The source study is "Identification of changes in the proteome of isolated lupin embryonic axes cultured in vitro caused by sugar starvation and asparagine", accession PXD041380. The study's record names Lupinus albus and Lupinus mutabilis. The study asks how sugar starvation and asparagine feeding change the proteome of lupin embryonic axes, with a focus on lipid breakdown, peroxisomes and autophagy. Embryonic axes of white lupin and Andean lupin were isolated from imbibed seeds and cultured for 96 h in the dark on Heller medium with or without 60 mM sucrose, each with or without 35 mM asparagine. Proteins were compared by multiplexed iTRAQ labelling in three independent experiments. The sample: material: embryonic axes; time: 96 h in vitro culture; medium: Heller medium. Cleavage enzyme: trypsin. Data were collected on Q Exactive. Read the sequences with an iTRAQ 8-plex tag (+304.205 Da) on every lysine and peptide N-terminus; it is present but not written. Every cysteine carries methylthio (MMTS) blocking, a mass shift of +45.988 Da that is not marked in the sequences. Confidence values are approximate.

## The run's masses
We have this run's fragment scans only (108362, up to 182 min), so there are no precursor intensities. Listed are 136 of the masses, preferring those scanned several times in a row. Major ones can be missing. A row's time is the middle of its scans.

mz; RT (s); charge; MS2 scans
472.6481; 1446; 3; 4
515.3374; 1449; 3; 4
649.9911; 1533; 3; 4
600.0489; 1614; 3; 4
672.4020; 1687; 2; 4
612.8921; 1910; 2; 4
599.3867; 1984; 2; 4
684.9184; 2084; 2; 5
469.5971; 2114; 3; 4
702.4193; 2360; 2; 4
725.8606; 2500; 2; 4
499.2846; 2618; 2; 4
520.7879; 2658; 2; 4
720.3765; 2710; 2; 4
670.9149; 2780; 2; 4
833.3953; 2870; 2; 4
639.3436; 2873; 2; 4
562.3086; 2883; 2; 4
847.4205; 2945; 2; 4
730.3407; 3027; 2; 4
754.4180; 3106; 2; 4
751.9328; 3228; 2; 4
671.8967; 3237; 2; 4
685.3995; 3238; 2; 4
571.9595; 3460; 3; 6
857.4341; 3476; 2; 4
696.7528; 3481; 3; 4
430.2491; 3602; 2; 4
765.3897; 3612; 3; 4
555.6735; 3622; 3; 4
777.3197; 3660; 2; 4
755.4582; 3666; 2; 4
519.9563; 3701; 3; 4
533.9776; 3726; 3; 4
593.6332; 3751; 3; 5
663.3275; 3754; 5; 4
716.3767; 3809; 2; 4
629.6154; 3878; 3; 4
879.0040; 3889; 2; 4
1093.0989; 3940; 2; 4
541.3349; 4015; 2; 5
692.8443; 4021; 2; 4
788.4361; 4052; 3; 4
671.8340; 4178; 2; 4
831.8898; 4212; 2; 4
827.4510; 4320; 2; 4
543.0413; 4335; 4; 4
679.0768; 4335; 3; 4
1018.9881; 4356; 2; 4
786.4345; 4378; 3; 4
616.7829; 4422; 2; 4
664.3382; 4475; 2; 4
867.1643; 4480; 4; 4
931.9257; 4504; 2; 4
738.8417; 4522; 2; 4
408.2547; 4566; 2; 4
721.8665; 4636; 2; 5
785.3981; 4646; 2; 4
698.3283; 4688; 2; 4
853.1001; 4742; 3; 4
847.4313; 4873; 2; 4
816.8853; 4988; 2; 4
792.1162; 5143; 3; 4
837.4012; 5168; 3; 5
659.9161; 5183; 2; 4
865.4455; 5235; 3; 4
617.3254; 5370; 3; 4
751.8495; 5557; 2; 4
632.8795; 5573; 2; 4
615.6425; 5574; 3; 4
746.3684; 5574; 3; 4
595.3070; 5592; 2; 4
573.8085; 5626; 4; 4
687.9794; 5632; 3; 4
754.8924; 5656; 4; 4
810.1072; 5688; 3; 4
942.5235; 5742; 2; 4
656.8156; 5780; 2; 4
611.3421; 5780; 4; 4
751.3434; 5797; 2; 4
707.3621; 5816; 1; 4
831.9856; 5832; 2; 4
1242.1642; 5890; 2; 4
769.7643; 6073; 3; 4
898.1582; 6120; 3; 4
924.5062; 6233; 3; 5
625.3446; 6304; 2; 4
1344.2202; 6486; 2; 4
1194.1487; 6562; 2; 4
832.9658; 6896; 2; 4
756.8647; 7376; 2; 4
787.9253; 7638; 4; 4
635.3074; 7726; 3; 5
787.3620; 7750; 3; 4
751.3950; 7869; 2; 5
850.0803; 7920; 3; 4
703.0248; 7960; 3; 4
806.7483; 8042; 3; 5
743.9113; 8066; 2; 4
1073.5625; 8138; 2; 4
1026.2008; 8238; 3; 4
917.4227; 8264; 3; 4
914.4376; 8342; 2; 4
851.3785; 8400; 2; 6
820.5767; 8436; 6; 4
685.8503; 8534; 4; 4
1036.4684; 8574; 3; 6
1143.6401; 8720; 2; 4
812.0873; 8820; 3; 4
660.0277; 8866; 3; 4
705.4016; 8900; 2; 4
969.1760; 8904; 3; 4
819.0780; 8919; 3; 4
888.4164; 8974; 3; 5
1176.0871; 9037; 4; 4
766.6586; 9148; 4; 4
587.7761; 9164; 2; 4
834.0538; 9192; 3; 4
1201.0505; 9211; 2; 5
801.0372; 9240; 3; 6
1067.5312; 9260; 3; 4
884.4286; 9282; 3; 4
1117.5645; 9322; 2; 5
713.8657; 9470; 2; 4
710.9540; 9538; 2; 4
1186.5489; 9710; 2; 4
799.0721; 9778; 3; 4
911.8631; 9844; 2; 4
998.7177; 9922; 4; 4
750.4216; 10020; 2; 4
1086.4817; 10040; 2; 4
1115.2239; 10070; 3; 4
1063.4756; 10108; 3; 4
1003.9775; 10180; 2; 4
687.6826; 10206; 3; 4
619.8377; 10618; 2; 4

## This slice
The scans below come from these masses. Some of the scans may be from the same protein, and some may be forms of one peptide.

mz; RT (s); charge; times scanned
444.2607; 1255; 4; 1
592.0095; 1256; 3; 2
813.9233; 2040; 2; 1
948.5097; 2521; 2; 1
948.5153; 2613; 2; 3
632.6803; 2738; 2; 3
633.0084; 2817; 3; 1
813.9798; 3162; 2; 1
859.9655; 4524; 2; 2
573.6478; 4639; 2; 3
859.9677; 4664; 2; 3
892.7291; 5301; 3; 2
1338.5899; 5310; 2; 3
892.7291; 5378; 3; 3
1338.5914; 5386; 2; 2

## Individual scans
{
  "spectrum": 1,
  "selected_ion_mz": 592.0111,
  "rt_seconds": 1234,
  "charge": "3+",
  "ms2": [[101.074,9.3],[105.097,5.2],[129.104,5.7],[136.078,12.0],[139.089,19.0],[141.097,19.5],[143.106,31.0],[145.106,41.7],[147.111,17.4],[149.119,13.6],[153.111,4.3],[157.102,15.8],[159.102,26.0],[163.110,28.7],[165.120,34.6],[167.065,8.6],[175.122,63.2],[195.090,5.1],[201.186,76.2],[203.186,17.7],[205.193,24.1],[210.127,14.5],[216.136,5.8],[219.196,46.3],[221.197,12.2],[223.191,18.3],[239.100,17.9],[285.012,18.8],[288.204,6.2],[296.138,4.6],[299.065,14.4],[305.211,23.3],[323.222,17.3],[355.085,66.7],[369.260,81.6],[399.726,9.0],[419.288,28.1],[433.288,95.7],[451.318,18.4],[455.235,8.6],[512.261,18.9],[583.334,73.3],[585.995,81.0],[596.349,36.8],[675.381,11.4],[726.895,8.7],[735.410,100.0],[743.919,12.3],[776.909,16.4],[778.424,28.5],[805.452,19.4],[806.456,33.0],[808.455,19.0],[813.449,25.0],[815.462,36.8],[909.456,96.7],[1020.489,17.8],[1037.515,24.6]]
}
Proposed peptide: KQPNDGTHIR
Est. probability: 0.99
Peak assignments: 175.12 = y1 | 288.20 = y2 | 296.14 = int GTH | 305.21 = tag ion | 369.26 = b1++ | 433.29 = b2++ | 455.24 = y8++ | 583.33 = y5 | 596.35 = b5++ | 675.38 = b7++ | 735.41 = b8-NH3++ | 743.92 = b8++ | 909.46 = y8 | 1020.49 = y9-NH3 | 1037.52 = y9

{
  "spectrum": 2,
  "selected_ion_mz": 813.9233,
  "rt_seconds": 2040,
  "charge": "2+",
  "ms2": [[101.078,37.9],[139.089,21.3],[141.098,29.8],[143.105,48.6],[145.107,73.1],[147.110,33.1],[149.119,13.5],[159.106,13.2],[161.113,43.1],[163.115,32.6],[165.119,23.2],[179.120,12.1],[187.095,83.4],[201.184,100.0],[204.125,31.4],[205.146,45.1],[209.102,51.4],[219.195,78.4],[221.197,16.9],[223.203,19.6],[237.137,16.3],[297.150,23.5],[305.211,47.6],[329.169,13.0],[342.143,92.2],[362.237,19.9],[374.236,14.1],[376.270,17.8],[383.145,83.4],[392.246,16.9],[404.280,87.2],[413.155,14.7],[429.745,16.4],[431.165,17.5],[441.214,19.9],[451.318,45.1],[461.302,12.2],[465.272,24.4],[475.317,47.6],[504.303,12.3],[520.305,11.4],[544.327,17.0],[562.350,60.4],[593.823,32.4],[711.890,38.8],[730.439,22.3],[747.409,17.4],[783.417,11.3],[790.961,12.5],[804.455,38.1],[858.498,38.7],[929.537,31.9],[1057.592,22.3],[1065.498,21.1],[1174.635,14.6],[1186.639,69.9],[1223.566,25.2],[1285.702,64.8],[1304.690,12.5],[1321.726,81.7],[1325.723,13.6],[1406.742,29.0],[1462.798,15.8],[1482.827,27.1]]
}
Proposed peptide: VASPAQAQEVHAD
Est. probability: 0.99
Peak assignments: 305.21 = tag ion | 342.14 = y3 | 404.28 = b1 | 441.21 = y4 | 475.32 = b2 | 562.35 = b3 | 711.89 = b11++ | 730.44 = b5 | 747.41 = b12++ | 858.50 = b6 | 929.54 = b7 | 1057.59 = b8 | 1065.50 = y10 | 1186.64 = b9 | 1223.57 = y12 | 1285.70 = b10

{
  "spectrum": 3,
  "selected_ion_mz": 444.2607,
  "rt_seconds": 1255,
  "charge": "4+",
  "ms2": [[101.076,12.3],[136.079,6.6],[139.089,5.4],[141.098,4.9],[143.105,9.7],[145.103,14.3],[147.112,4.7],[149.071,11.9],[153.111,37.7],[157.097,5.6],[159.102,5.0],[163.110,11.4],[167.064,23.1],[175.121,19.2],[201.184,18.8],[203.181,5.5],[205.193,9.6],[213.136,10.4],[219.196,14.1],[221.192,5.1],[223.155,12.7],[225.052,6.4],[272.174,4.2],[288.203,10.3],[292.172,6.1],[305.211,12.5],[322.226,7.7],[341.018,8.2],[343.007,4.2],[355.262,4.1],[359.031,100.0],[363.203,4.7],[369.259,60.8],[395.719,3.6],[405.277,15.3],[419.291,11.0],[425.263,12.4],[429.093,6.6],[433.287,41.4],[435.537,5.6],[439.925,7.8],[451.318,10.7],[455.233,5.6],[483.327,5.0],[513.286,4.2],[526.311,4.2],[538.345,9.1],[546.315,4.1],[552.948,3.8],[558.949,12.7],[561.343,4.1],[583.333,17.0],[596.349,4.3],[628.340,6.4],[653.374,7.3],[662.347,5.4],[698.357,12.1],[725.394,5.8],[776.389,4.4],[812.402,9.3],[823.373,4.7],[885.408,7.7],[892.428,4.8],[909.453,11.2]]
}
The same neutral mass as scan 1, at another charge and at about the same time. Recurring here: scan 1's b1++, b2++, b5++, y1, y2, y5, y8 and y8++.
Proposed peptide: KQPNDGTHIR
Est. probability: 0.99
Peak assignments: 175.12 = y1 | 213.14 = y3++ | 288.20 = y2 | 292.17 = y5++ | 305.21 = tag ion | 369.26 = b1++ | 425.26 = y3 | 433.29 = b2++ | 455.23 = y8++ | 526.31 = y4 | 583.33 = y5 | 596.35 = b5++ | 698.36 = y6 | 812.40 = y7 | 892.43 = y8-NH3 | 909.45 = y8

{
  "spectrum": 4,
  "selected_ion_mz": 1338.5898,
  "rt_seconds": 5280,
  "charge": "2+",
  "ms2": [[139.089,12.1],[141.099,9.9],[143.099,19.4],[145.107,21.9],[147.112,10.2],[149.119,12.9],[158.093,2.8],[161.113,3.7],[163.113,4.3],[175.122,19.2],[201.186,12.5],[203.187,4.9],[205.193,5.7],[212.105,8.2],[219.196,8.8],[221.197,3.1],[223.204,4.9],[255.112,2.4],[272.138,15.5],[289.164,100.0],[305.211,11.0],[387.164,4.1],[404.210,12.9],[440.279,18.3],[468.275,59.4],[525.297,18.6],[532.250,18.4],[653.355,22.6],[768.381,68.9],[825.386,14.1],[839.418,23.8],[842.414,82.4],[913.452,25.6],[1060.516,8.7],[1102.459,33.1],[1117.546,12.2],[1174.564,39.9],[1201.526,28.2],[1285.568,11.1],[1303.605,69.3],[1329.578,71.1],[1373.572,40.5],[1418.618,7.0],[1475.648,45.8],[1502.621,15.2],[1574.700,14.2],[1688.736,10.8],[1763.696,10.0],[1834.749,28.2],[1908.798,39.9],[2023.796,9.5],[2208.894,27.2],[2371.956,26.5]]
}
Proposed peptide: YGQDACNVGDEGGFAPNVQDNR
Est. probability: 0.99
Peak assignments: 158.09 = y1-NH3 | 175.12 = y1 | 272.14 = y2-NH3 | 289.16 = y2 | 305.21 = tag ion | 387.16 = y3-NH3 | 440.28 = a1 | 468.28 = b1 | 525.30 = b2 | 532.25 = y4 | 653.36 = b3 | 768.38 = b4 | 825.39 = y7-NH3 | 839.42 = b5 | 842.41 = y7 | 913.45 = y8 | 1060.52 = y9 | 1102.46 = b7 | 1117.55 = y10 | 1174.56 = y11 | 1201.53 = b8 | 1285.57 = y12-H2O | 1303.61 = y12 | 1329.58 = precursor-H2O++ | 1373.57 = b10 | 1418.62 = y13 | 1475.65 = y14 | 1502.62 = b11 | 1574.70 = y15 | 1688.74 = y16 | 1763.70 = b14 | 1834.75 = b15 | 1908.80 = y18 | 2023.80 = y19 | 2208.89 = y21

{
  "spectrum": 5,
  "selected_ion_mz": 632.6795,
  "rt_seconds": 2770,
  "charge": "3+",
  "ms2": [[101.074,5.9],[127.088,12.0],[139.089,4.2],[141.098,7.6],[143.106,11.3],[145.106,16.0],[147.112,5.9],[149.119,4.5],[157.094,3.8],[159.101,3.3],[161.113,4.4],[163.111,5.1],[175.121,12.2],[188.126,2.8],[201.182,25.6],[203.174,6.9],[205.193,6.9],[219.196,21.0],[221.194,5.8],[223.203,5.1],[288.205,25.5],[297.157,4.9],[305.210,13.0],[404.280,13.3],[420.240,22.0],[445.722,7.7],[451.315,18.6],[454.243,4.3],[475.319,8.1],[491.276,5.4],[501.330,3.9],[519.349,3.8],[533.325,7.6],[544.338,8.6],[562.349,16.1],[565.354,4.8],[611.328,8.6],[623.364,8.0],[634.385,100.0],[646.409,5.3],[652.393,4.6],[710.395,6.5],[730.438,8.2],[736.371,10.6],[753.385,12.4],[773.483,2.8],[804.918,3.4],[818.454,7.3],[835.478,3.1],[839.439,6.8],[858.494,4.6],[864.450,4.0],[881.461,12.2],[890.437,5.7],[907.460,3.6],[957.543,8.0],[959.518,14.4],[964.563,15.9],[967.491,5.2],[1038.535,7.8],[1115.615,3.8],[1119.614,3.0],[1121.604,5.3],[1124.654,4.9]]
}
Against scan 2, this peptide measures about 269.18 Da heavier. Recurring here: scan 2's b1, b2, b3, b5 and b6. Shifted by that mass: that scan's y3 to 611.33 (y5 here), y4 to 710.40 (y6 here).
Proposed peptide: VASPAQAQEVHADLR
Est. probability: 0.99
Peak assignments: 175.12 = y1 | 288.21 = y2 | 297.16 = y5-H2O++ | 404.28 = b1 | 475.32 = b2 | 544.34 = b3-H2O | 562.35 = b3 | 611.33 = y5 | 710.40 = y6 | 730.44 = b5 | 804.92 = b13++ | 839.44 = y7 | 858.49 = b6 | 967.49 = y8 | 1038.54 = y9

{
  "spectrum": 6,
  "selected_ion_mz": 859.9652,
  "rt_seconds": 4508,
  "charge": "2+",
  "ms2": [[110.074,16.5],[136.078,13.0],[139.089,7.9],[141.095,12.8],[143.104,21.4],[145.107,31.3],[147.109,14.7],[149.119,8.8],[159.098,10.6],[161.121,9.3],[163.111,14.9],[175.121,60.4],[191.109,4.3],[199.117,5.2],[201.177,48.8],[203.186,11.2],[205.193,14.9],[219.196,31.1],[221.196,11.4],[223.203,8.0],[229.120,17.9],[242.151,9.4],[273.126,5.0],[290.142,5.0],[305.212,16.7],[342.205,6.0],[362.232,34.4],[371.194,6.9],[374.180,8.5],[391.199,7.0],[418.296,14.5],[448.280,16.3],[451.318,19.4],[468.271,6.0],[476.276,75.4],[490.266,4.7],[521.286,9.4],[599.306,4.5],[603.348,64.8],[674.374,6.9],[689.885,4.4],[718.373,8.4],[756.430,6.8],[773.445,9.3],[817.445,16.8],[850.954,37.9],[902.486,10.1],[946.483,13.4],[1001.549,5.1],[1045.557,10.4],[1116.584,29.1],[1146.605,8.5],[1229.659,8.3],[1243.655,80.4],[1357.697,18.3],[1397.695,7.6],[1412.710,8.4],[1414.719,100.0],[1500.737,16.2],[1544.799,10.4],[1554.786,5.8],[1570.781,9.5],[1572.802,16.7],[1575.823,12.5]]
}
Proposed peptide: GNPTVEVDLVTDR
Est. probability: 0.99
Peak assignments: 175.12 = y1 | 229.12 = int VE | 290.14 = y2 | 305.21 = tag ion | 362.23 = b1 | 391.20 = y3 | 448.28 = a2 | 476.28 = b2 | 490.27 = y4 | 603.35 = y5 | 674.37 = b4 | 718.37 = y6 | 756.43 = b5-NH3 | 773.45 = b5 | 817.45 = y7 | 850.95 = precursor-H2O++ | 902.49 = b6 | 946.48 = y8 | 1001.55 = b7 | 1045.56 = y9 | 1116.58 = b8 | 1146.61 = y10 | 1229.66 = b9 | 1243.66 = y11 | 1357.70 = y12 | 1544.80 = b12

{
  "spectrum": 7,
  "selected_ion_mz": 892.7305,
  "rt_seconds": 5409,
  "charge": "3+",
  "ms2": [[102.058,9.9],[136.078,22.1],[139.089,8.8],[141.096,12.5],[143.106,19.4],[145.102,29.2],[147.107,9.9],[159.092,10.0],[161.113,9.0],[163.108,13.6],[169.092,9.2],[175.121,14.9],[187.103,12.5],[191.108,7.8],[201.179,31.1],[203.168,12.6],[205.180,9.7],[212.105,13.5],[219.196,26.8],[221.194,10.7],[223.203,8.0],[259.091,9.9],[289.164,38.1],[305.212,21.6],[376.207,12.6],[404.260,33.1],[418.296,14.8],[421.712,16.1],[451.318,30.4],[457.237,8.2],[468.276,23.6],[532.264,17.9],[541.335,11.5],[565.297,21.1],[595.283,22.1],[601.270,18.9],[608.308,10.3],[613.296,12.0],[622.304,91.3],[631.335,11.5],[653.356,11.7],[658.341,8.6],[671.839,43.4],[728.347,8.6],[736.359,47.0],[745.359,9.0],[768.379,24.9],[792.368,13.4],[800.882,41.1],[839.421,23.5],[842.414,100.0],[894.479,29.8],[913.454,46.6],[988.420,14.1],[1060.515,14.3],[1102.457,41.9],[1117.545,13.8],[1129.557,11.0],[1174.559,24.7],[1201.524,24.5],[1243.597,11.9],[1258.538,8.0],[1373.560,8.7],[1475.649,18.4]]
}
Same neutral mass as scan 4, at another charge, but 2 min later. Shared peaks include scan 4's y1, y2, y7, y8, y9, y10, y11 and y14.
Proposed peptide: YGQDACNVGDEGGFAPNVQDNR
Est. probability: 0.99
Peak assignments: 136.08 = Imm-Y | 175.12 = y1 | 289.16 = y2 | 305.21 = tag ion | 421.71 = y7++ | 457.24 = y8++ | 468.28 = b1 | 613.30 = y5-H2O | 653.36 = b3 | 745.36 = y6 | 768.38 = b4 | 839.42 = b5 | 842.41 = y7 | 913.45 = y8 | 988.42 = b6 | 1060.52 = y9 | 1102.46 = b7 | 1117.55 = y10 | 1174.56 = y11 | 1201.52 = b8 | 1258.54 = b9 | 1373.56 = b10 | 1475.65 = y14

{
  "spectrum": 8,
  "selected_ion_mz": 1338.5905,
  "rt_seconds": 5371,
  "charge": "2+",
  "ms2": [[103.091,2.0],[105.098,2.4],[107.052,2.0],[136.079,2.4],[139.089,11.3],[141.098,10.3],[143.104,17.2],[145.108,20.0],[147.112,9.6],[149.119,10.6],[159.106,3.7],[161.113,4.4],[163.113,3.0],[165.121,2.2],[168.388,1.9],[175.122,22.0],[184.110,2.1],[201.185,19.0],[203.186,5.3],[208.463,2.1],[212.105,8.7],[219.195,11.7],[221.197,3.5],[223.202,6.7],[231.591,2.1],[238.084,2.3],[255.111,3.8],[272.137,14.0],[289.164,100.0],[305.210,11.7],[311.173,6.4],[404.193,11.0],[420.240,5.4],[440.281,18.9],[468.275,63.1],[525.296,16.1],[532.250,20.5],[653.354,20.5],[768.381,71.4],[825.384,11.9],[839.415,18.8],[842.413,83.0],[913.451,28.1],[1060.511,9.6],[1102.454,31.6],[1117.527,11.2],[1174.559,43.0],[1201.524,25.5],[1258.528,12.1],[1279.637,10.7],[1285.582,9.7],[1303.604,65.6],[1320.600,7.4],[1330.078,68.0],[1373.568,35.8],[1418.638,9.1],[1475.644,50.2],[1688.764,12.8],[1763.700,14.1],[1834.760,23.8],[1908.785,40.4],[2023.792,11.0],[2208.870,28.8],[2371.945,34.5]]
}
The same precursor as scan 4, but 2 min later. The peaks in common include that scan's y11, y12, y13, y14, y16, y18, y19 and y21.
Proposed peptide: YGQDACNVGDEGGFAPNVQDNR
Est. probability: 0.99
Peak assignments: 136.08 = Imm-Y | 175.12 = y1 | 272.14 = y2-NH3 | 289.16 = y2 | 305.21 = tag ion | 311.17 = int PNV | 404.19 = y3 | 440.28 = a1 | 468.28 = b1 | 525.30 = b2 | 532.25 = y4 | 653.35 = b3 | 768.38 = b4 | 825.38 = y7-NH3 | 839.42 = b5 | 842.41 = y7 | 913.45 = y8 | 1060.51 = y9 | 1102.45 = b7 | 1117.53 = y10 | 1174.56 = y11 | 1201.52 = b8 | 1258.53 = b9 | 1285.58 = y12-H2O | 1303.60 = y12 | 1330.08 = precursor-NH3++ | 1373.57 = b10 | 1418.64 = y13 | 1475.64 = y14 | 1688.76 = y16 | 1763.70 = b14 | 1834.76 = b15 | 1908.79 = y18 | 2023.79 = y19 | 2208.87 = y21

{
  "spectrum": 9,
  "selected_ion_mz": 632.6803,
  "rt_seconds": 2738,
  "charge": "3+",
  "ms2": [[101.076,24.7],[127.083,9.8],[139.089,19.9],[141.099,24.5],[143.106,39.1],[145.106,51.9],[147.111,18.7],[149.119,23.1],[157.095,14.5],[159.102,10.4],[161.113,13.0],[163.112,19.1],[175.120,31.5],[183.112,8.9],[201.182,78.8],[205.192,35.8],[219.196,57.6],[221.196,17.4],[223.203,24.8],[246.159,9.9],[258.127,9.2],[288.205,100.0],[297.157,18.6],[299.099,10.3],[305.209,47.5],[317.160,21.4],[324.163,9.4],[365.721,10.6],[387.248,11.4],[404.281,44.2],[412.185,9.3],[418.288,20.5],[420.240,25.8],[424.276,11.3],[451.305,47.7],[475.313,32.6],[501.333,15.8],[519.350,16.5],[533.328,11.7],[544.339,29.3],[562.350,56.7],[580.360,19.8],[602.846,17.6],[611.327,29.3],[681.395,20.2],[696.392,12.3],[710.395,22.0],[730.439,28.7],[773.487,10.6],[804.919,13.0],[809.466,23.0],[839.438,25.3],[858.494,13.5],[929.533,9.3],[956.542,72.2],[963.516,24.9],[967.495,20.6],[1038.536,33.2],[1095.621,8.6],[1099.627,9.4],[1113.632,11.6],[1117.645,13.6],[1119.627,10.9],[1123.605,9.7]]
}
Same precursor as scan 5. The peaks in common include scan 5's b13++, y1, y2, y5, y6, y7, y8 and y9.
Proposed peptide: VASPAQAQEVHADLR
Est. probability: 0.99
Peak assignments: 175.12 = y1 | 288.21 = y2 | 297.16 = y5-H2O++ | 404.28 = b1 | 475.31 = b2 | 544.34 = b3-H2O | 562.35 = b3 | 611.33 = y5 | 710.40 = y6 | 730.44 = b5 | 804.92 = b13++ | 839.44 = y7 | 858.49 = b6 | 929.53 = b7 | 967.50 = y8 | 1038.54 = y9

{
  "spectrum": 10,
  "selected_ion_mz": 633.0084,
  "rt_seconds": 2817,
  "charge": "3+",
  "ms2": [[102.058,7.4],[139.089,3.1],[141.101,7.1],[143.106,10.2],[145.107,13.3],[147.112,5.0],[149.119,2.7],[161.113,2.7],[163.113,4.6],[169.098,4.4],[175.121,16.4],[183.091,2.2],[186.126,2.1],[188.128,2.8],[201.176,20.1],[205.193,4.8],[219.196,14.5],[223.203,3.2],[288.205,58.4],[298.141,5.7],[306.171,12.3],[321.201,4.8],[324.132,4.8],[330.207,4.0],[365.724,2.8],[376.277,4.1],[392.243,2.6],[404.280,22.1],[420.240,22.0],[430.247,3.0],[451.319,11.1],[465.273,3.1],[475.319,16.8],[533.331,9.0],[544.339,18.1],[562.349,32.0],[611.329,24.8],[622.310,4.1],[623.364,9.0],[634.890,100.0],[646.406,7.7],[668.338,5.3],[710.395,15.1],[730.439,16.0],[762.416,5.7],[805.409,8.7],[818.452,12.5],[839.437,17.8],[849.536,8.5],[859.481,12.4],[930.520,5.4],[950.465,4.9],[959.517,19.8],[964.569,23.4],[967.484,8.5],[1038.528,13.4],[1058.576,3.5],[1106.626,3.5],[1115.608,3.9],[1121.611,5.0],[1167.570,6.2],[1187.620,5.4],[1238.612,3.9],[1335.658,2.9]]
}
Compared with scan 9, this peptide measures about 0.98 Da heavier. The peaks in common include that scan's b3, b5, y1, y2, y5, y6, y7 and y9. Shifted by that mass, divided by the ion's charge: that scan's b6 to 859.48, b7 to 930.52, b13++ to 805.41.
Proposed peptide: VASPAQ(deam)AQEVHADLR
Est. probability: 0.99
Peak assignments: 141.10 = int PA-CO | 169.10 = int PA | 175.12 = y1 | 288.21 = y2 | 298.14 = int PAQ(deam) | 324.13 = int HAD | 404.28 = b1 | 475.32 = b2 | 544.34 = b3-H2O | 562.35 = b3 | 611.33 = y5 | 668.34 = y12++ | 710.40 = y6 | 730.44 = b5 | 805.41 = b13++ | 839.44 = y7 | 859.48 = b6 | 930.52 = b7 | 950.47 = y8-NH3 | 1038.53 = y9 | 1058.58 = b8 | 1167.57 = y10 | 1187.62 = b9 | 1238.61 = y11 | 1335.66 = y12

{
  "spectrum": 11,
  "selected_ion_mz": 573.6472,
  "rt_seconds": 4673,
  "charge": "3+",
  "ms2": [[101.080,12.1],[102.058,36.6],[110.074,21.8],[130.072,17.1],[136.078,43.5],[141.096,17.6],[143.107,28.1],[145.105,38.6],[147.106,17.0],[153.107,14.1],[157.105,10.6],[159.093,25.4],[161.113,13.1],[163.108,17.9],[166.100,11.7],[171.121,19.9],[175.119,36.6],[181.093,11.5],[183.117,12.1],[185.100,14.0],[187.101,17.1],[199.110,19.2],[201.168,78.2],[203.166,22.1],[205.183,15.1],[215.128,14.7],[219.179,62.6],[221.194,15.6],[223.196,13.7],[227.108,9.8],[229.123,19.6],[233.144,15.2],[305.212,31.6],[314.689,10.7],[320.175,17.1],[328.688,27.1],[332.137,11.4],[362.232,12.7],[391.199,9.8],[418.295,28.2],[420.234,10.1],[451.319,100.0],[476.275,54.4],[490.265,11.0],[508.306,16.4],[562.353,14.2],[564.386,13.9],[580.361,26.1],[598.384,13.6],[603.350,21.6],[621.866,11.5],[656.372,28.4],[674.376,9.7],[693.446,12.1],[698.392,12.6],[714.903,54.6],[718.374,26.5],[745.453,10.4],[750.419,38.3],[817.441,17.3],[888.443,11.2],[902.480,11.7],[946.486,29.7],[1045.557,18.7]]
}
The same neutral mass as scan 6, at another charge, but 3 min later. Recurring here: scan 6's y1, y3, y4, y5, y6, y7, y8 and y9.
Proposed peptide: GNPTVEVDLVTDR
Est. probability: 0.99
Peak assignments: 175.12 = y1 | 305.21 = tag ion | 362.23 = b1 | 391.20 = y3 | 476.28 = b2 | 490.27 = y4 | 603.35 = y5 | 656.37 = b4-H2O | 674.38 = b4 | 718.37 = y6 | 817.44 = y7 | 902.48 = b6 | 946.49 = y8 | 1045.56 = y9

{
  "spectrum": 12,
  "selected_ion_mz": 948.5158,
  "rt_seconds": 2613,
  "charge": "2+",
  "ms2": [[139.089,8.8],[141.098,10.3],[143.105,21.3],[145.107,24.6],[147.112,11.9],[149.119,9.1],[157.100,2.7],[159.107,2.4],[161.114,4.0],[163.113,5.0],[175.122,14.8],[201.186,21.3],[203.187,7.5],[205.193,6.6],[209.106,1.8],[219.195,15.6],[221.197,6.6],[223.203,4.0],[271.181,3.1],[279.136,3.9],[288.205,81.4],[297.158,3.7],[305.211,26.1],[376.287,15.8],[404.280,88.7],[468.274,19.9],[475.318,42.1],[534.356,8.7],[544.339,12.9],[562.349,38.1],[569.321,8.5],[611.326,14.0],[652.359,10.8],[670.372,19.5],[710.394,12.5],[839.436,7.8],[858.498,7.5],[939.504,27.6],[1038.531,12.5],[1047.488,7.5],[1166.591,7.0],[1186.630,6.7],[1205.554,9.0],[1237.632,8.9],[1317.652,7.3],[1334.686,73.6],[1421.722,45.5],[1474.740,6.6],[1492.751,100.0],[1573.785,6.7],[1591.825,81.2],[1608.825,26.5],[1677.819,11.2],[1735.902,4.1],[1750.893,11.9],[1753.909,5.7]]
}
Same neutral mass as scan 5, in a different charge state, but 3 min earlier. Recurring here: scan 5's b3, b6, y1, y2, y5, y6, y7 and y9.
Proposed peptide: VASPAQAQEVHADLR
Est. probability: 0.99
Peak assignments: 175.12 = y1 | 288.21 = y2 | 297.16 = int PAQ | 305.21 = tag ion | 376.29 = a1 | 404.28 = b1 | 475.32 = b2 | 534.36 = a3 | 544.34 = b3-H2O | 562.35 = b3 | 611.33 = y5 | 710.39 = y6 | 839.44 = y7 | 858.50 = b6 | 939.50 = precursor-H2O++ | 1038.53 = y9 | 1166.59 = y10 | 1186.63 = b9 | 1237.63 = y11 | 1317.65 = y12-NH3 | 1334.69 = y12 | 1421.72 = y13 | 1474.74 = y14-H2O | 1492.75 = y14 | 1608.83 = b13

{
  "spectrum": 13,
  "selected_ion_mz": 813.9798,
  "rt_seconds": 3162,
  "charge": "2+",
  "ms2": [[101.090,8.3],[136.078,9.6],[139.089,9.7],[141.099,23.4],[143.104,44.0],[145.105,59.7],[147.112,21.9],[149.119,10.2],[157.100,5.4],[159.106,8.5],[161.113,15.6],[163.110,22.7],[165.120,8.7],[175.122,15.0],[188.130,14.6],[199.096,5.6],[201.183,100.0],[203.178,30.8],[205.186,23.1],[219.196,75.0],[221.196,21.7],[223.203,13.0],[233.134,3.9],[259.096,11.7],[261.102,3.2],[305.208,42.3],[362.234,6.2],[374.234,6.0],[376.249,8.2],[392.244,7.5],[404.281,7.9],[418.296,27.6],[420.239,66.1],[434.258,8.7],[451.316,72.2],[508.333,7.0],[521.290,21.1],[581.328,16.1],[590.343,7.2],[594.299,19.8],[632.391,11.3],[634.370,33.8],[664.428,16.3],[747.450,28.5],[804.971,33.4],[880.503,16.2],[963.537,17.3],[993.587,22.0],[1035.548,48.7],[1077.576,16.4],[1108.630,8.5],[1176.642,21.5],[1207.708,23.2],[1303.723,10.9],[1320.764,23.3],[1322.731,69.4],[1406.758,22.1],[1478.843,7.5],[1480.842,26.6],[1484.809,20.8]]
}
Proposed peptide: DTIITDNVK
Est. probability: 0.99
Peak assignments: 392.24 = a1 | 420.24 = b1 | 451.32 = y1 | 521.29 = b2 | 634.37 = b3 | 664.43 = y3 | 747.45 = b4 | 804.97 = precursor-H2O++ | 880.50 = y5 | 963.54 = b6 | 993.59 = y6 | 1077.58 = b7 | 1176.64 = b8 | 1207.71 = y8

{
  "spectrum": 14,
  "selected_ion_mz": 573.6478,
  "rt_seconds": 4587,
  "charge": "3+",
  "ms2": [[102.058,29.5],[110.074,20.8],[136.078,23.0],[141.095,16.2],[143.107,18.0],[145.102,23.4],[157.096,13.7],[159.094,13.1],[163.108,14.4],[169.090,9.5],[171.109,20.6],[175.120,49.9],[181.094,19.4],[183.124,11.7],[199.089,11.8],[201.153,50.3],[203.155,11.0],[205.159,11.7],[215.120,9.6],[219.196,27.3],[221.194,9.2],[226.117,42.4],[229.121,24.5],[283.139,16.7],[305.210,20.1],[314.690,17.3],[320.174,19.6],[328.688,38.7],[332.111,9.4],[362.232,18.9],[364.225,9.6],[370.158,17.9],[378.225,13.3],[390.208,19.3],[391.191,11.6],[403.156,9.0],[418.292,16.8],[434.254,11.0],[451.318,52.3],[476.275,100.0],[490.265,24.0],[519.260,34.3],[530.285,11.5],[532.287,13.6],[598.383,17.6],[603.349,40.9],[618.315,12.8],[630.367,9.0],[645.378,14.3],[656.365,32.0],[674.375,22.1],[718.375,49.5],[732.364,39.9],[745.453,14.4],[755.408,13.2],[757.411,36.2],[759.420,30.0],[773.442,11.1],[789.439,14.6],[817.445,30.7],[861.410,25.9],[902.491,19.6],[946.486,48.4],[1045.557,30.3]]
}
Same precursor as scan 11. The peaks in common include scan 11's y1, y3, y4, y5, y6, y7, y8 and y9.
Proposed peptide: GNPTVEVDLVTDR
Est. probability: 0.99
Peak assignments: 175.12 = y1 | 362.23 = b1 | 391.19 = y3 | 476.28 = b2 | 490.27 = y4 | 603.35 = y5 | 656.37 = b4-H2O | 674.38 = b4 | 718.38 = y6 | 745.45 = a5 | 773.44 = b5 | 817.45 = y7 | 902.49 = b6 | 946.49 = y8 | 1045.56 = y9

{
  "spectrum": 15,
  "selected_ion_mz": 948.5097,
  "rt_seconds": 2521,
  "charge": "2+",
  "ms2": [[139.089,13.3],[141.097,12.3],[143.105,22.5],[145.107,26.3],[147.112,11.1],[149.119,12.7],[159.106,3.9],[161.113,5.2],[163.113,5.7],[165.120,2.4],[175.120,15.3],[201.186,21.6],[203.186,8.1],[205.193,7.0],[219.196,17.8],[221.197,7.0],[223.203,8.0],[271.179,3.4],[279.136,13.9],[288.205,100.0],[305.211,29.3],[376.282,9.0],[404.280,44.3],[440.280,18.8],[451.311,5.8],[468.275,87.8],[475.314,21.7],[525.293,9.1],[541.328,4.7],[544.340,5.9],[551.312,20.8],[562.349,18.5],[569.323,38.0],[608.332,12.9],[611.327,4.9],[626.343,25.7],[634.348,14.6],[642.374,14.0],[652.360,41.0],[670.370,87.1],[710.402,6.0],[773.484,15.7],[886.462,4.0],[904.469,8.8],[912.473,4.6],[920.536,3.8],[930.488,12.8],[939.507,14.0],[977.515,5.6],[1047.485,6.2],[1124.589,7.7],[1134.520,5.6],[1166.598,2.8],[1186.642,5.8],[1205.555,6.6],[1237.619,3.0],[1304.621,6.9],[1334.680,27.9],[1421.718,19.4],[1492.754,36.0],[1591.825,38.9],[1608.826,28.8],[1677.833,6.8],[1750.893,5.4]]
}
The same neutral mass as scan 5, at another charge, but 4 min earlier. Recurring here: scan 5's b1, b2, b3, y1, y2, y5 and y6.
Proposed peptide: VASPAQAQEVHADLR
Est. probability: 0.90
Peak assignments: 175.12 = y1 | 271.18 = y2-NH3 | 288.21 = y2 | 305.21 = tag ion | 376.28 = a1 | 404.28 = b1 | 475.31 = b2 | 544.34 = b3-H2O | 562.35 = b3 | 611.33 = y5 | 710.40 = y6 | 939.51 = precursor-H2O++ | 1166.60 = y10 | 1186.64 = b9 | 1237.62 = y11 | 1334.68 = y12 | 1421.72 = y13 | 1492.75 = y14 | 1591.83 = b13-NH3 | 1608.83 = b13

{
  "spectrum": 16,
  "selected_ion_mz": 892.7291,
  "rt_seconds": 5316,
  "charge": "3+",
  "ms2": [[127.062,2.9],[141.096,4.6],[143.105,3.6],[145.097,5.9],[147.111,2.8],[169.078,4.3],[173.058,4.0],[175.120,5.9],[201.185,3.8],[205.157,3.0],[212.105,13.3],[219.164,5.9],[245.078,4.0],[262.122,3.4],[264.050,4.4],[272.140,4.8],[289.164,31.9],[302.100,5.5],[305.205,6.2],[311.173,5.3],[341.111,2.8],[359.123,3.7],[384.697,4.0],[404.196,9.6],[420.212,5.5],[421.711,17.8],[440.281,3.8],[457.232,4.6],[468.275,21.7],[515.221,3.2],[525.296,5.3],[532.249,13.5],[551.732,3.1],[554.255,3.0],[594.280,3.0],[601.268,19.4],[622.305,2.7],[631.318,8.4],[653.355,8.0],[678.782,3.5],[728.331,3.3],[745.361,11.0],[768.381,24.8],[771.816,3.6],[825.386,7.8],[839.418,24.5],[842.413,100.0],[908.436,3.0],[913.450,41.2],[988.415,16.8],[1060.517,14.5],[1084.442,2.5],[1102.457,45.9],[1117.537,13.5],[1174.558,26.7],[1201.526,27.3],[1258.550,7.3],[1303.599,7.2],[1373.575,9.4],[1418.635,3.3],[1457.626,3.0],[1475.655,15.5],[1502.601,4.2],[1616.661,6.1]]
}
The same neutral mass as scan 4, in a different charge state. Shared peaks include scan 4's y7, y8, y9, y10, y11, y12, y13 and y14.
Proposed peptide: YGQDACNVGDEGGFAPNVQDNR
Est. probability: 0.99
Peak assignments: 175.12 = y1 | 245.08 = int DE | 272.14 = y2-NH3 | 289.16 = y2 | 302.10 = int GDE | 311.17 = int PNV | 421.71 = y7++ | 440.28 = a1 | 457.23 = y8++ | 468.28 = b1 | 515.22 = y4-NH3 | 525.30 = b2 | 532.25 = y4 | 554.26 = int PNVQD | 631.32 = y5 | 653.36 = b3 | 728.33 = y6-NH3 | 745.36 = y6 | 768.38 = b4 | 825.39 = y7-NH3 | 839.42 = b5 | 842.41 = y7 | 913.45 = y8 | 988.42 = b6 | 1060.52 = y9 | 1084.44 = b7-H2O | 1102.46 = b7 | 1117.54 = y10 | 1174.56 = y11 | 1201.53 = b8 | 1258.55 = b9 | 1303.60 = y12 | 1373.58 = b10 | 1418.64 = y13 | 1457.63 = y14-H2O | 1475.66 = y14 | 1502.60 = b11 | 1616.66 = b13

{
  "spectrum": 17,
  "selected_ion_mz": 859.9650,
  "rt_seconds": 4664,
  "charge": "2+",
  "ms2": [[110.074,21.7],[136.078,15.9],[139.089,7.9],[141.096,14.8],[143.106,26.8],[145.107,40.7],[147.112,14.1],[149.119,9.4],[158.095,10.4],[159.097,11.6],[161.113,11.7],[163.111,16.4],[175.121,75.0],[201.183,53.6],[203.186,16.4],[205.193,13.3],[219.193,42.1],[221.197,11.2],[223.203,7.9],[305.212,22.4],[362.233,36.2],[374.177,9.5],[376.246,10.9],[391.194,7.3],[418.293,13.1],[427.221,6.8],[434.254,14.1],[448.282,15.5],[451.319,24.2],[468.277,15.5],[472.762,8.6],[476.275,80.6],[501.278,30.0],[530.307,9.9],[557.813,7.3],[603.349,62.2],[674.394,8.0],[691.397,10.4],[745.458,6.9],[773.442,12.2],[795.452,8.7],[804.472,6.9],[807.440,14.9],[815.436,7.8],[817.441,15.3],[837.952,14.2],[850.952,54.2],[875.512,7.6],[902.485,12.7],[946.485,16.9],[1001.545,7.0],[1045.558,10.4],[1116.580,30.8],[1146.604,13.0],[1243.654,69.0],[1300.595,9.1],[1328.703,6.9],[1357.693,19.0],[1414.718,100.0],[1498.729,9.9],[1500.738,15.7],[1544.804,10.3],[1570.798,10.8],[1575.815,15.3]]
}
Same precursor as scan 6, but 3 min later. Recurring here: scan 6's y3, y5, y7, y8, y9, y10, y11 and y12.
Proposed peptide: GNPTVEVDLVTDR
Est. probability: 0.99
Peak assignments: 158.10 = y1-NH3 | 175.12 = y1 | 305.21 = tag ion | 362.23 = b1 | 391.19 = y3 | 427.22 = int PTVE | 448.28 = a2 | 476.28 = b2 | 603.35 = y5 | 773.44 = b5 | 817.44 = y7 | 850.95 = precursor-H2O++ | 902.49 = b6 | 946.49 = y8 | 1001.55 = b7 | 1045.56 = y9 | 1116.58 = b8 | 1146.60 = y10 | 1243.65 = y11 | 1357.69 = y12 | 1544.80 = b12

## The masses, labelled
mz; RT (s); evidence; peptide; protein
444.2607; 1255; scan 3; KQPNDGTHIR; phosphopyruvate hydratase (A0A6A4Q4P5)
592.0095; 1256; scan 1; KQPNDGTHIR; phosphopyruvate hydratase (A0A6A4Q4P5)
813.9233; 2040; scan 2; VASPAQAQEVHAD; Putative triose-phosphate isomerase (A0A6A4NG99)
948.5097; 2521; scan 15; VASPAQAQEVHADLR; Putative triose-phosphate isomerase (A0A6A4NG99)
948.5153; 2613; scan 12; VASPAQAQEVHADLR; Putative triose-phosphate isomerase (A0A6A4NG99)
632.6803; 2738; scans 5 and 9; VASPAQAQEVHADLR; Putative triose-phosphate isomerase (A0A6A4NG99)
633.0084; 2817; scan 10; VASPAQ(deam)AQEVHADLR; Putative triose-phosphate isomerase (A0A6A4NG99)
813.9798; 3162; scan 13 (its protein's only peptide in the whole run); DTIITDNVK; Putative transcription regulator SAP family (A0A6A4PTZ4) (rests on one peptide)
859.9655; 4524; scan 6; GNPTVEVDLVTDR; phosphopyruvate hydratase (A0A6A4Q4P5)
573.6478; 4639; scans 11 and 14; GNPTVEVDLVTDR; phosphopyruvate hydratase (A0A6A4Q4P5)
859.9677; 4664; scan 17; GNPTVEVDLVTDR; phosphopyruvate hydratase (A0A6A4Q4P5)
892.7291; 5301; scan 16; YGQDACNVGDEGGFAPNVQDNR; phosphopyruvate hydratase (A0A6A4Q4P5)
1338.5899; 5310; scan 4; YGQDACNVGDEGGFAPNVQDNR; phosphopyruvate hydratase (A0A6A4Q4P5)
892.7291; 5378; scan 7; YGQDACNVGDEGGFAPNVQDNR; phosphopyruvate hydratase (A0A6A4Q4P5)
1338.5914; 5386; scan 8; YGQDACNVGDEGGFAPNVQDNR; phosphopyruvate hydratase (A0A6A4Q4P5)

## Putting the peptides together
- Scans 1, 3, 4, 6, 7, 8, 11, 14, 16 and 17: 3 peptides of phosphopyruvate hydratase (Lalb_Chr08g0235231, A0A6A4Q4P5, Lupinus albus). These scans cover residues 72-84, 253-274 and 317-326 of its 485 residues.
- Scans 2, 5, 9, 10, 12 and 15: 2 peptides of Putative triose-phosphate isomerase (Lalb_Chr24g0394141, A0A6A4NG99, Lupinus albus). These scans cover residues 176-190 of its 253 residues.